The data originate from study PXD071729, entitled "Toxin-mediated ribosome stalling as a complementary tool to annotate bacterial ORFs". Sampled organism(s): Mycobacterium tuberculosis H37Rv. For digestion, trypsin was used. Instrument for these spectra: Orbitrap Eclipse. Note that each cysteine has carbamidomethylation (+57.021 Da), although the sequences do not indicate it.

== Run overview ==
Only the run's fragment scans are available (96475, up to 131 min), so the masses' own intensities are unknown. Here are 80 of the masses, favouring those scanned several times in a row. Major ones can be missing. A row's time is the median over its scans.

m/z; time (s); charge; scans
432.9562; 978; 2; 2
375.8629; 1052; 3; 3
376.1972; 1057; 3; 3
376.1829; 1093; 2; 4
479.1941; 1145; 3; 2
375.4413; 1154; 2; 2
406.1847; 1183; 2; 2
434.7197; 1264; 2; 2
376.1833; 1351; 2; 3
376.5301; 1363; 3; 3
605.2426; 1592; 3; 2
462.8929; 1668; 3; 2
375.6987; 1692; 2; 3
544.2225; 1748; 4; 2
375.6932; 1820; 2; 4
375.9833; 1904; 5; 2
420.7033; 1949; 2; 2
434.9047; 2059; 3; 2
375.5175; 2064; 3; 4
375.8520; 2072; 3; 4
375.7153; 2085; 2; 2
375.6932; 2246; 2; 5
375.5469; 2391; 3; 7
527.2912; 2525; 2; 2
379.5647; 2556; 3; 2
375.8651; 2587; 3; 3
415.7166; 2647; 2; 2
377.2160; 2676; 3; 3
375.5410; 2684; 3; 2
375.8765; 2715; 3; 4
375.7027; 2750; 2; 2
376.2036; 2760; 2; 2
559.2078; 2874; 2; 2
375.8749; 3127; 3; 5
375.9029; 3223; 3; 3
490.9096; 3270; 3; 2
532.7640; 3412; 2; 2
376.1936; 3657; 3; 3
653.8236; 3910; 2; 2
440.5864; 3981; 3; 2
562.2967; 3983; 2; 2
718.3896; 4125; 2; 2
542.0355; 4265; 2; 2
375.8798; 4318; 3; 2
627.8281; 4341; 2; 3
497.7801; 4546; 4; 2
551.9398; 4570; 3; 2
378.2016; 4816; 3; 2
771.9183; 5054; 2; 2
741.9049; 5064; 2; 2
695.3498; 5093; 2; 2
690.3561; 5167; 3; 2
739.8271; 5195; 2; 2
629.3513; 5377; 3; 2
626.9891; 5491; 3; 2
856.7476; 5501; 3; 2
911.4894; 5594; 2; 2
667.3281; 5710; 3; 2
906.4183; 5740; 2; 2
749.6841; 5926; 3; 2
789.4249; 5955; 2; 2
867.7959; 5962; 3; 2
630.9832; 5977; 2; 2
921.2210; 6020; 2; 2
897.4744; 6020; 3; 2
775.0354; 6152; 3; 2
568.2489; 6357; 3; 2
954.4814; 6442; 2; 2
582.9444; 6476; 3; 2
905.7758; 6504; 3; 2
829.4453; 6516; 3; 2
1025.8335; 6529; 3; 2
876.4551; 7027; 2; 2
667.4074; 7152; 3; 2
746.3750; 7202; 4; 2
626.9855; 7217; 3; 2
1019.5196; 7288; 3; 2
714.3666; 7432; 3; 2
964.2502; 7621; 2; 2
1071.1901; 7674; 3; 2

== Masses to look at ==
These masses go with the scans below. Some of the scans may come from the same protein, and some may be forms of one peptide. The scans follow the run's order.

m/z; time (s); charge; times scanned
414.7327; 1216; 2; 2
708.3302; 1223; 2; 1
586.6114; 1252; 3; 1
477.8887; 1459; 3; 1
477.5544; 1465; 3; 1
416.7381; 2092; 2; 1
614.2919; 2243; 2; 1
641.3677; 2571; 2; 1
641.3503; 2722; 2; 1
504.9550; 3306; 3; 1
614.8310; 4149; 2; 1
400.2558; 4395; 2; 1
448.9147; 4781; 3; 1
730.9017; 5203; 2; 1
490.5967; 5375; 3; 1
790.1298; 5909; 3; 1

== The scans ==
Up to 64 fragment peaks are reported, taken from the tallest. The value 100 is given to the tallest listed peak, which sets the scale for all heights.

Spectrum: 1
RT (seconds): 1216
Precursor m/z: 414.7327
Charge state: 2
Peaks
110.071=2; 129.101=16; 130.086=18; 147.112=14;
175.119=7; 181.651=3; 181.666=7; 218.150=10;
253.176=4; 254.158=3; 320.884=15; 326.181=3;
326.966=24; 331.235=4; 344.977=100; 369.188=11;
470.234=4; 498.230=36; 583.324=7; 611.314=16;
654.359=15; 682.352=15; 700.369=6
Annotated peaks:
- y1+, 147.112
- y2+, 218.150
- y3+, 331.235
- b2+, 254.158
- b3+, 369.188
- b4+, 498.230
- b5+, 611.314
- b6+, 682.352
- y1-H2O+, 129.101
- y1-NH3+, 130.086
- a4+, 470.234
- a6+, 654.359
Interpretation: RPDELAK
Confidence in the match: almost certain, 99%
Source protein: Galactofuranosyltransferase GlfT1 (glfT1, P9WMX3)

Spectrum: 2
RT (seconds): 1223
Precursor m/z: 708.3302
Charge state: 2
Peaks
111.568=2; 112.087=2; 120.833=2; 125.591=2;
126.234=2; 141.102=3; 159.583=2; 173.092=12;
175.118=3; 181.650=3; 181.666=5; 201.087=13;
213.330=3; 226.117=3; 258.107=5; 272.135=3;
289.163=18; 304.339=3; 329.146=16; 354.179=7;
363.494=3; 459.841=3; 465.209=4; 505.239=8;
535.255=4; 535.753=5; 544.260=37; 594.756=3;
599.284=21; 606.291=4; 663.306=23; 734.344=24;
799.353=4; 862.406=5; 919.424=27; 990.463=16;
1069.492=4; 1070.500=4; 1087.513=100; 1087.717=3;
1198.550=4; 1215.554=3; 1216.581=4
Annotated peaks:
- y1+, 175.118
- y2+, 289.163
- y4+, 505.239
- y5+, 606.291
- y6+, 663.306
- y7+, 734.344
- y8+, 862.406
- y9+, 919.424
- y10+, 990.463
- y11+, 1087.513
- y11++, 544.260
- b2+, 201.087
- b3+, 329.146
- y2-NH3+, 272.135
- y11-H2O+, 1069.492
- y11-NH3+, 1070.500
- y11-H2O++, 535.255
- y11-NH3++, 535.753
- y12-NH3+, 1198.550
- y12-H2O++, 599.284
- a2+, 173.092
- int(QP), 226.117
- int(EQ), 258.107
- int(QPAG), 354.179
- R-NH3 immonium, 112.087
Interpretation: AEQPAGQAGTTDNR
Confidence in the match: almost certain, 99%
Source protein: Small ribosomal subunit protein uS5 (rpsE, P9WH33)

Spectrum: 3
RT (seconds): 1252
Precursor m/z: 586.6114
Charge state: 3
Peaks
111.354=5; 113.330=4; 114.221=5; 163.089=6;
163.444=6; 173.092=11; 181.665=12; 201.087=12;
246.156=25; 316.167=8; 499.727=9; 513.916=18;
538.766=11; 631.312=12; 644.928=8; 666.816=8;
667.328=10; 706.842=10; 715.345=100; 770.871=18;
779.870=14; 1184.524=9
Annotated peaks:
- y2+, 246.156
- y5++, 316.167
- y13++, 666.816
- y14++, 715.345
- b2+, 201.087
- a2+, 173.092
Interpretation: AEQPAGQAGTTDNRDAR
Confidence in the match: highly likely, 90%
Source protein: Small ribosomal subunit protein uS5 (rpsE, P9WH33)

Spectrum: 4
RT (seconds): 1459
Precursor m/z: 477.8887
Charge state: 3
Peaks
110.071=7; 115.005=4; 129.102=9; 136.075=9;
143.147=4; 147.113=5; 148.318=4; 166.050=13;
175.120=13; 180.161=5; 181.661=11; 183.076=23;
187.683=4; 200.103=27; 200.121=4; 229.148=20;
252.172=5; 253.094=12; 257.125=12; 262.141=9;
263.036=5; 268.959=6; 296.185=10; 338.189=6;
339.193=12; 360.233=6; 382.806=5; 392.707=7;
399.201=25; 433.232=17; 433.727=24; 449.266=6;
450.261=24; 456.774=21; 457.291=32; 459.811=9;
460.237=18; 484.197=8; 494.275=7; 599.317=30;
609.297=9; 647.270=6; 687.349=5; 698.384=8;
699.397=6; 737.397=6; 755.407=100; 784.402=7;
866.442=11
Annotated peaks:
- y1+, 175.120
- y3+, 360.233
- y4+, 457.291
- y4++, 229.148
- y6+, 687.349
- y7+, 784.402
- y7++, 392.707
- b4+, 484.197
- b5+, 647.270
- H immonium, 110.071
- Y immonium, 136.075
Interpretation: M[Oxidation]HAQYPDDPGKR as its M+1 isotope
Confidence in the match: almost certain, 98%
Source protein: Galactofuranosyltransferase GlfT1 (glfT1, P9WMX3)

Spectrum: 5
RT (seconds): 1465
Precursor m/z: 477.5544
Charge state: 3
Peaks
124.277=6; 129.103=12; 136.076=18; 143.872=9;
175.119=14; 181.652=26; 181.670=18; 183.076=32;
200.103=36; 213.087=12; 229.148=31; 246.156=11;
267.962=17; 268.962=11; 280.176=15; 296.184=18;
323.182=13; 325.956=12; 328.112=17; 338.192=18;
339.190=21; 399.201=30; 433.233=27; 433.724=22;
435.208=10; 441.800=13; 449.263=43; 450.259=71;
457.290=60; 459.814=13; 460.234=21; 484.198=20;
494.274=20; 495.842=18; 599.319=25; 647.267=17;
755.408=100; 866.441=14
Annotated peaks:
- y1+, 175.119
- y4+, 457.290
- y4++, 229.148
- b4+, 484.198
- b5+, 647.267
- Y immonium, 136.076
Interpretation: M[Oxidation]HAQYPDDPGKR
Confidence in the match: about even, 55%
Source protein: Galactofuranosyltransferase GlfT1 (glfT1, P9WMX3), if the peptide is right

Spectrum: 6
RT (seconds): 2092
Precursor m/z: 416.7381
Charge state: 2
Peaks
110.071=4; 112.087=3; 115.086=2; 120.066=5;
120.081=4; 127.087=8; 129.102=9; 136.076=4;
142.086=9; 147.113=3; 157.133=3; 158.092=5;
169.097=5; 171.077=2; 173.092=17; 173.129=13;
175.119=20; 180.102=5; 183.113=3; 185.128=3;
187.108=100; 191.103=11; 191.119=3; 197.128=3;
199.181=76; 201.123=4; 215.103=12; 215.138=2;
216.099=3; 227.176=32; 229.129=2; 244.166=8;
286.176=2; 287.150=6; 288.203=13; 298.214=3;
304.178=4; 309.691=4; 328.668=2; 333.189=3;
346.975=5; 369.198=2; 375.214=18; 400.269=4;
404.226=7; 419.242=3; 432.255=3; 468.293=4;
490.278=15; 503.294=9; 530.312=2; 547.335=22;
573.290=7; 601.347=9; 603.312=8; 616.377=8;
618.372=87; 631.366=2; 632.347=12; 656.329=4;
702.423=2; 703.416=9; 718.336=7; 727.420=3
Annotated peaks:
- y1+, 147.113
- y2+, 244.166
- y3+, 400.269
- y4+, 547.335
- y5+, 618.372
- y5++, 309.691
- b2+, 215.103
- y1-H2O+, 129.102
- y4-NH3+, 530.312
- y5-NH3+, 601.347
- a2+, 187.108
- int(AFR), 375.214
- R-NH3 immonium, 112.087
- F immonium, 120.081
Interpretation: DVAFRPK
Confidence in the match: almost certain, 99%
Source protein: Haloalkane dehalogenase 2 (dhmA2, P9WMS1)

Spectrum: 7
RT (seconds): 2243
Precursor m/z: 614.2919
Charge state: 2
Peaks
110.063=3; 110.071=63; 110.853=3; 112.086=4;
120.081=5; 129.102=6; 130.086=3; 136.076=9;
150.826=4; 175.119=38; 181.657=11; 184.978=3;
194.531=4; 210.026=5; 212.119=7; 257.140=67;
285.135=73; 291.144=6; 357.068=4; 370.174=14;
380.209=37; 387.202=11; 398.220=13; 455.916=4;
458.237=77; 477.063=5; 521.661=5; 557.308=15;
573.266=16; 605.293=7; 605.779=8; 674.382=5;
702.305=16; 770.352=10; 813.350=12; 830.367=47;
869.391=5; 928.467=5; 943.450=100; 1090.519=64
Annotated peaks:
- y1+, 175.119
- y3+, 387.202
- y4+, 458.237
- y5+, 573.266
- y6+, 702.305
- y7+, 830.367
- y8+, 943.450
- y9+, 1090.519
- b2+, 285.135
- b3+, 398.220
- b6+, 770.352
- y3-NH3+, 370.174
- b3-H2O+, 380.209
- a2+, 257.140
- precursor-H2O++, 605.293
- precursor-NH3++, 605.779
- H immonium, 110.071
- R-NH3 immonium, 112.086
- F immonium, 120.081
Interpretation: HFIQEDAPDR
Confidence in the match: almost certain, 99%
Source protein: Haloalkane dehalogenase 2 (dhmA2, P9WMS1)

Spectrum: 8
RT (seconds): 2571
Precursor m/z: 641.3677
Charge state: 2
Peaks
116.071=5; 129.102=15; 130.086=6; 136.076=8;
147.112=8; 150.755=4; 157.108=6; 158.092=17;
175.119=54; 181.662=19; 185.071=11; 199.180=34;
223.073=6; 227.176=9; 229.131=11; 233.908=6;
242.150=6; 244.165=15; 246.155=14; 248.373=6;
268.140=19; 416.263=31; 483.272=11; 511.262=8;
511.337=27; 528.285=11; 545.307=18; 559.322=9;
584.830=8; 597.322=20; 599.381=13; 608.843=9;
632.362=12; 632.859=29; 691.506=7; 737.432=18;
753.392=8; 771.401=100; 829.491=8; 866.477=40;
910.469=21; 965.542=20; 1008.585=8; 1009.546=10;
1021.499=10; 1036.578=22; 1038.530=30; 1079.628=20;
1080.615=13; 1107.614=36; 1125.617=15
Annotated peaks:
- y1+, 175.119
- y2+, 246.155
- y4+, 416.263
- y5+, 545.307
- y7+, 771.401
- y9++, 528.285
- y10++, 584.830
- b2+, 227.176
- b4+, 511.337
- b6+, 737.432
- b7+, 866.477
- b8+, 965.542
- b8++, 483.272
- b9+, 1036.578
- b10+, 1107.614
- y1-H2O+, 157.108
- y1-NH3+, 158.092
- y2-NH3+, 229.131
- y7-H2O+, 753.392
- y8-NH3+, 910.469
- y9-NH3+, 1038.530
- a2+, 199.180
- a9+, 1008.585
- a10+, 1079.628
- precursor-H2O++, 632.362
- precursor-NH3++, 632.859
- int(LQ), 242.150
- int(QRPE), 511.262
Interpretation: LLQRPEEVAAR
Confidence in the match: almost certain, 99%
Source protein: Small ribosomal subunit protein uS5 (rpsE, P9WH33)

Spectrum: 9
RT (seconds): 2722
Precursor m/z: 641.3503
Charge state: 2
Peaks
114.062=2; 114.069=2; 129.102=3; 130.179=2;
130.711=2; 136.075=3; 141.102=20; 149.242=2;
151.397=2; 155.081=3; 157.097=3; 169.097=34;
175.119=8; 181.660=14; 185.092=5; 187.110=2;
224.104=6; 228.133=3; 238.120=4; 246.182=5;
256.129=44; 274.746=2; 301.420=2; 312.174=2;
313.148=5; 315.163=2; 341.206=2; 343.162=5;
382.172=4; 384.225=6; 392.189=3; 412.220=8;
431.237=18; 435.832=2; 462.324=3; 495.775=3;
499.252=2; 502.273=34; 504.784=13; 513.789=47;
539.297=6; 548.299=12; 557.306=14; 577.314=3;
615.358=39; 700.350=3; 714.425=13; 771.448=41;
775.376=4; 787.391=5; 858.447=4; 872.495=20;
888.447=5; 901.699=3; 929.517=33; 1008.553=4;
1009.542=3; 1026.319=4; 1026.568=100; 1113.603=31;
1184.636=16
Annotated peaks:
- y1+, 175.119
- y5+, 431.237
- y6+, 502.273
- y7+, 615.358
- y8+, 714.425
- y9+, 771.448
- y10+, 872.495
- y11+, 929.517
- y12+, 1026.568
- y12++, 513.789
- y13+, 1113.603
- y13++, 557.306
- y14+, 1184.636
- b2+, 169.097
- b3+, 256.129
- y12-H2O+, 1008.553
- y12-NH3+, 1009.542
- y12-H2O++, 504.784
- y13-H2O++, 548.299
- b3-H2O+, 238.120
- b5-H2O+, 392.189
- a2+, 141.102
- a3+, 228.133
- int(GV-CO), 129.102
- int(PG), 155.081
- int(GV), 157.097
- int(SP), 185.092
- int(ASPG), 313.148
- int(SPGT), 343.162
- int(PGTGV), 412.220
Interpretation: PASPGTGVIAGGAAR
Confidence in the match: almost certain, 99%
Source protein: Small ribosomal subunit protein uS5 (rpsE, P9WH33)

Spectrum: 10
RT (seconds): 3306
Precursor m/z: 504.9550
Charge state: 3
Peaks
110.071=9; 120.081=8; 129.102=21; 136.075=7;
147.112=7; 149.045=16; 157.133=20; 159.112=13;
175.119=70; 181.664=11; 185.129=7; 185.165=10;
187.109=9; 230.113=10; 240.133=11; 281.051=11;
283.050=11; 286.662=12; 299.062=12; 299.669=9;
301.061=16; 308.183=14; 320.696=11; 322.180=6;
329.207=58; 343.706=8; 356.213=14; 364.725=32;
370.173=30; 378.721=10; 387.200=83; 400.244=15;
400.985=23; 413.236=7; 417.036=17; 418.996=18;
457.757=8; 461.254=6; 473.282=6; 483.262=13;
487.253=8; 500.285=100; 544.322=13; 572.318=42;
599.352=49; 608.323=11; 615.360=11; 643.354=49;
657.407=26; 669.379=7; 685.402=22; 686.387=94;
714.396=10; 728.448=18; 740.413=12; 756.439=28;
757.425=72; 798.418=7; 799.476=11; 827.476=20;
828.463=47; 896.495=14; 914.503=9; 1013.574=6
Annotated peaks:
- y1+, 175.119
- y3+, 387.200
- y4+, 500.285
- y5+, 599.352
- y6+, 686.387
- y7+, 757.425
- y8+, 828.463
- b5+, 572.318
- b5++, 286.662
- b6+, 685.402
- b7+, 756.439
- b7++, 378.721
- b8+, 827.476
- b9+, 914.503
- b9++, 457.757
- b10+, 1013.574
- y3-NH3+, 370.173
- b9-H2O+, 896.495
- a5+, 544.322
- a6+, 657.407
- a7+, 728.448
- a8+, 799.476
- int(AL-CO), 157.133
- int(SV-CO), 159.112
- int(AL), 185.129
- int(SV), 187.109
- int(AAS), 230.113
Interpretation: RKSEALAASVLPDR
Confidence in the match: almost certain, 99%
Source protein: Small ribosomal subunit protein uS5 (rpsE, P9WH33)

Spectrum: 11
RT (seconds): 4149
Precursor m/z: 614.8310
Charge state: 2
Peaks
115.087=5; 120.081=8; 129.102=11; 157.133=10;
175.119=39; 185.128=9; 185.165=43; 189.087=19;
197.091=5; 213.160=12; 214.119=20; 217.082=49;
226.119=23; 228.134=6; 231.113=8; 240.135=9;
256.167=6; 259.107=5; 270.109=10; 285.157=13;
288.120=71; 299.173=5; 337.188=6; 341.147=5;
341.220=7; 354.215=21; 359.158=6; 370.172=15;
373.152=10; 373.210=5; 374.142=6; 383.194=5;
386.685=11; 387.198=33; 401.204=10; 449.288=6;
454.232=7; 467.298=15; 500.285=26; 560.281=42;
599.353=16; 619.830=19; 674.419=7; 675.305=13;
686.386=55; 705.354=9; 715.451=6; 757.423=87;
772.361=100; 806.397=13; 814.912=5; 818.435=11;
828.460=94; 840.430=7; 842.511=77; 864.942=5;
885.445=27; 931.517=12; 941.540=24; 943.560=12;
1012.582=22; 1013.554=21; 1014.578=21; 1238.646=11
Relative to scan 10, this peptide measures about 284.20 Da lighter. Recurring here: scan 10's y1+, y3+, y4+, y5+, y6+, y7+ and y8+. Shifted by that mass: that scan's b5+ to 288.120 (b3+ here), b6+ to 401.204 (b4+ here).
Annotated peaks:
- y1+, 175.119
- y3+, 387.198
- y4+, 500.285
- y5+, 599.353
- y6+, 686.386
- y7+, 757.423
- y8+, 828.460
- y9+, 941.540
- y10+, 1012.582
- b2+, 217.082
- b3+, 288.120
- b4+, 401.204
- y3-NH3+, 370.172
- b3-H2O+, 270.109
- b4-H2O+, 383.194
- b5-H2O+, 454.232
- a2+, 189.087
- a4+, 373.210
- int(AL-CO), 157.133
- int(AL), 185.128
- int(ALA), 256.167
Interpretation: SEALAASVLPDR
Confidence in the match: almost certain, 99%
Source protein: Small ribosomal subunit protein uS5 (rpsE, P9WH33)
Further peaks fit a co-eluting peptide: IVQFDPQKLPDGQAER [z=3] - b2+ 213.160, b3+ 341.220, y5+ 560.281, y6+ 675.305, y7+ 772.361, y8+ 885.445, y11+ 1238.646

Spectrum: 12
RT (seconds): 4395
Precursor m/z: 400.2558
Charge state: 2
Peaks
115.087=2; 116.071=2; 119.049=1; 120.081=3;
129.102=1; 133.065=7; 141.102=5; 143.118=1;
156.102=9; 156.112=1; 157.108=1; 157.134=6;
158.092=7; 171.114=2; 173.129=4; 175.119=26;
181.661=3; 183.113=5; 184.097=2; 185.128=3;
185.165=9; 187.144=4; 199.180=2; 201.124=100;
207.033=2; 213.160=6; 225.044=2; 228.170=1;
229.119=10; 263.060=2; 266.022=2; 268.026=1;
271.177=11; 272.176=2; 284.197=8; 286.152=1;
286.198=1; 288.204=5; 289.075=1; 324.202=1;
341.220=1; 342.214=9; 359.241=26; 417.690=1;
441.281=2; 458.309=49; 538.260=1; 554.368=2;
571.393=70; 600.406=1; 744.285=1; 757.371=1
Annotated peaks:
- y1+, 175.119
- y2+, 288.204
- y3+, 359.241
- y4+, 458.309
- y5+, 571.393
- y5++, 286.198
- b2+, 229.119
- y1-H2O+, 157.108
- y1-NH3+, 158.092
- y2-NH3+, 271.177
- y3-NH3+, 342.214
- y4-NH3+, 441.281
- y5-NH3+, 554.368
- a2+, 201.124
- int(VA-CO), 143.118
- int(AL-CO), 157.134
- int(VA), 171.114
- int(AL), 185.128
- int(IV-CO), 185.165
- int(IV), 213.160
- int(IVA), 284.197
Interpretation: DIIVALR
Confidence in the match: highly likely, 85%
Source protein: Haloalkane dehalogenase 2 (dhmA2, P9WMS1)

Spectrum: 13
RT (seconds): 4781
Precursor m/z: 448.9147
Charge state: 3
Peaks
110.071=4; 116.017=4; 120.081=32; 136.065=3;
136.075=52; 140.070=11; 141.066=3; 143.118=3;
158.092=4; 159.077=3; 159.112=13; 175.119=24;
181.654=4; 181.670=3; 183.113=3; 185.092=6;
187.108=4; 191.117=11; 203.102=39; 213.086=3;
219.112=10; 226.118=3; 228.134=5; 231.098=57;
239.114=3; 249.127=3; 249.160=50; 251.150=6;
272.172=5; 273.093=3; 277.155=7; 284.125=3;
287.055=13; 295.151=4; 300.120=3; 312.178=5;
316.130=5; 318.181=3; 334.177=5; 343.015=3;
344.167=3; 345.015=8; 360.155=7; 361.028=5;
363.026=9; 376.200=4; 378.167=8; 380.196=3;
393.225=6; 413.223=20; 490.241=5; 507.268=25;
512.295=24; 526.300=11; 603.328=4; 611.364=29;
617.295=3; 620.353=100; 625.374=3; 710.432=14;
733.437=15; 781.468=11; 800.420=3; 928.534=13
Annotated peaks:
- y1+, 175.119
- y2+, 312.178
- y3+, 413.223
- y4+, 512.295
- y5+, 611.364
- y6+, 710.432
- y7+, 781.468
- y8+, 928.534
- b2+, 231.098
- y1-NH3+, 158.092
- y2-NH3+, 295.151
- b2-H2O+, 213.086
- b3-H2O+, 300.120
- b6-H2O+, 617.295
- a2+, 203.102
- int(VFA), 318.181
- int(SVF), 334.177
- H immonium, 110.071
- F immonium, 120.081
Interpretation: TESVFAVVVTHR
Confidence in the match: almost certain, 99%
Source protein: Galactofuranosyltransferase GlfT1 (glfT1, P9WMX3)
Further peaks fit a co-eluting peptide: YILNFAR [z=2] - b2+ 277.155, y3+ 393.225, y4+ 507.268, y5+ 620.353, y6+ 733.437

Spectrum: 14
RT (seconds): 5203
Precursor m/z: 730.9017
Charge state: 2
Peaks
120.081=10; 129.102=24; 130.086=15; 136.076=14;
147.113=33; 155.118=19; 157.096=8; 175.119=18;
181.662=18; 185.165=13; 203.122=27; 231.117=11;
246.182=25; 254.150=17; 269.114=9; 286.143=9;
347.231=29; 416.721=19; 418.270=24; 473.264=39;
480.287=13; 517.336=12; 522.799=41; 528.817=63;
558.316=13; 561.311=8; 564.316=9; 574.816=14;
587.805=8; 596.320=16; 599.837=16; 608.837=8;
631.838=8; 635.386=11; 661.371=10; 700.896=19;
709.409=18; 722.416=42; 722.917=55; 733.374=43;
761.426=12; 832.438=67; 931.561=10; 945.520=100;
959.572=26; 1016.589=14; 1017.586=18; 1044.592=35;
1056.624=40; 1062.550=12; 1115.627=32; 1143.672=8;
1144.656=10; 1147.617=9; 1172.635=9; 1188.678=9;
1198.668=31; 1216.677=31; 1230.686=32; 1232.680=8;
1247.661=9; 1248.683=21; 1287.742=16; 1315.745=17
Annotated peaks:
- y1+, 175.119
- y5+, 635.386
- y8+, 959.572
- y8++, 480.287
- y9+, 1056.624
- y9++, 528.817
- y11+, 1230.686
- b2+, 231.117
- a2+, 203.122
- Y immonium, 136.076
Interpretation: VMSSPPVQYAILR
Confidence in the match: almost certain, 99%
Source protein: Haloalkane dehalogenase 2 (dhmA2, P9WMS1)
Further peaks fit a co-eluting peptide: RYAGIGDVIVATVK [z=2] - y1+ 147.113, y2+ 246.182, y3+ 347.231, y4+ 418.270, y5+ 517.336, b5+ 561.311, b8+ 832.438, b9+ 945.520, b10+ 1044.592, b11+ 1115.627, b12+ 1216.677, b13+ 1315.745

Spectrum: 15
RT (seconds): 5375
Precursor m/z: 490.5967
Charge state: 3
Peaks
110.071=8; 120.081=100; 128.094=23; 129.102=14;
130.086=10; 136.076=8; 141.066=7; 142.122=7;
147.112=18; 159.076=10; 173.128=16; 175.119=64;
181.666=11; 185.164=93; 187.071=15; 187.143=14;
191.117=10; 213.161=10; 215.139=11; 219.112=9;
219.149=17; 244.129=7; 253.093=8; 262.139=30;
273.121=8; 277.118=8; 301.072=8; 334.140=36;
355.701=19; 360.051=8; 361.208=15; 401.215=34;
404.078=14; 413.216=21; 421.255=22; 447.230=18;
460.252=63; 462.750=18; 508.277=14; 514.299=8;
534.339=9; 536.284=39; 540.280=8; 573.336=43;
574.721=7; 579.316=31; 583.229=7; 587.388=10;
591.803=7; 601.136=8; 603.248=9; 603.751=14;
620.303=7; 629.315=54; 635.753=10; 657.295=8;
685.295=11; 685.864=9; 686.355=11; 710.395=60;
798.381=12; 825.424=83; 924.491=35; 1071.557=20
Annotated peaks:
- y1+, 175.119
- y4+, 460.252
- y5+, 573.336
- y6+, 710.395
- y6++, 355.701
- y7+, 825.424
- y7++, 413.216
- y8+, 924.491
- y8++, 462.750
- y9+, 1071.557
- y9++, 536.284
- y11++, 629.315
- y12++, 685.864
- b2+, 213.161
- y2-NH3+, 273.121
- y10-H2O++, 591.803
- a2+, 185.164
- int(GE-CO), 159.076
- int(GE), 187.071
- int(DH), 253.093
- int(EF), 277.118
- int(GEF), 334.140
- int(HLGL), 421.255
- H immonium, 110.071
- F immonium, 120.081
Interpretation: VIGEFVDHLGLDR
Confidence in the match: almost certain, 99%
Source protein: Haloalkane dehalogenase 2 (dhmA2, P9WMS1)

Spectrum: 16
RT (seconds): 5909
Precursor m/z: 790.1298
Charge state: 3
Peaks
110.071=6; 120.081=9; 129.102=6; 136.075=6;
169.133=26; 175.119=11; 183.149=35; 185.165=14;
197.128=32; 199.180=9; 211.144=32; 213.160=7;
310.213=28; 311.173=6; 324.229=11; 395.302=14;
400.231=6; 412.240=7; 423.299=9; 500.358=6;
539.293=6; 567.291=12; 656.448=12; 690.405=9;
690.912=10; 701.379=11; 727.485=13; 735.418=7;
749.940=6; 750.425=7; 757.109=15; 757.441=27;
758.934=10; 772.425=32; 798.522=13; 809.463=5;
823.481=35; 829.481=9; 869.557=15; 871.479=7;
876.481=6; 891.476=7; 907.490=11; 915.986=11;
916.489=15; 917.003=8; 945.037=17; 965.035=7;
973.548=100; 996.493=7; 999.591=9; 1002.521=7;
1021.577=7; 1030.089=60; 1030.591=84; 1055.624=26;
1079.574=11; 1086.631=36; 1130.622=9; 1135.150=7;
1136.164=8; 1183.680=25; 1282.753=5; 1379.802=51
Annotated peaks:
- y1+, 175.119
- y4+, 500.358
- y6+, 656.448
- y7+, 727.485
- y8+, 798.522
- y9+, 869.557
- y11+, 1055.624
- y12+, 1183.680
- y13+, 1282.753
- y14+, 1379.802
- y14++, 690.405
- y15++, 758.934
- y16++, 809.463
- y19++, 945.037
- y20++, 973.548
- y21++, 1030.089
- y23++, 1135.150
- y23+++, 757.109
- b2+, 197.128
- b3+, 310.213
- b4+, 423.299
- b11+, 1086.631
- b15++, 750.425
- y20-NH3++, 965.035
- y21-NH3++, 1021.577
- b19-H2O++, 876.481
- a2+, 169.133
- a4+, 395.302
- int(PL-CO), 183.149
- int(VL-CO), 185.165
- int(PL), 211.144
- int(VL), 213.160
- int(PLI), 324.229
- H immonium, 110.071
- y14++ isotope, 690.912
- y23+++ isotope, 757.441
- y21++ isotope, 1030.591
Interpretation: VPLIGGTITHPVQGEAAAGVVLLR
Confidence in the match: almost certain, 99%
Source protein: Small ribosomal subunit protein uS5 (rpsE, P9WH33)

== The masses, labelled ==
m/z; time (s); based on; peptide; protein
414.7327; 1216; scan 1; RPDELAK; glfT1
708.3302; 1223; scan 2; AEQPAGQAGTTDNR; rpsE
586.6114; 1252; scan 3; AEQPAGQAGTTDNRDAR; rpsE
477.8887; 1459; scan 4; M[Oxidation]HAQYPDDPGKR as its M+1 isotope; glfT1
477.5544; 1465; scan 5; M[Oxidation]HAQYPDDPGKR (uncertain); glfT1, if the peptide is right
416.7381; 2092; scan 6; DVAFRPK; dhmA2
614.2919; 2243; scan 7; HFIQEDAPDR; dhmA2
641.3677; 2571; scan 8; LLQRPEEVAAR; rpsE
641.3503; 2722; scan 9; PASPGTGVIAGGAAR; rpsE
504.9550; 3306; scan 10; RKSEALAASVLPDR; rpsE
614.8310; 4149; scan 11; SEALAASVLPDR; rpsE
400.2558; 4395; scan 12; DIIVALR; dhmA2
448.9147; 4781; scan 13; TESVFAVVVTHR; glfT1
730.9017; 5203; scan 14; VMSSPPVQYAILR; dhmA2
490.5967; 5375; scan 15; VIGEFVDHLGLDR; dhmA2
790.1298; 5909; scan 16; VPLIGGTITHPVQGEAAAGVVLLR; rpsE

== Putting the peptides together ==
- Scans 1, 4 and 13: 3 peptides of Galactofuranosyltransferase GlfT1 (glfT1, P9WMX3). These scans cover residues 2-20 and 230-241 of its 304 residues. Scan 5 may belong here too.
- Scans 2, 3, 8, 9, 10, 11 and 16: 7 peptides of Small ribosomal subunit protein uS5 (rpsE, P9WH33). These scans cover residues 2-18, 105-143, 177-187 and 205-218 of its 220 residues.
- Scans 6, 7, 12, 14 and 15: 5 peptides of Haloalkane dehalogenase 2 (dhmA2, P9WMS1). These scans cover residues 52-58, 90-102, 150-162, 238-244 and 267-276 of its 286 residues.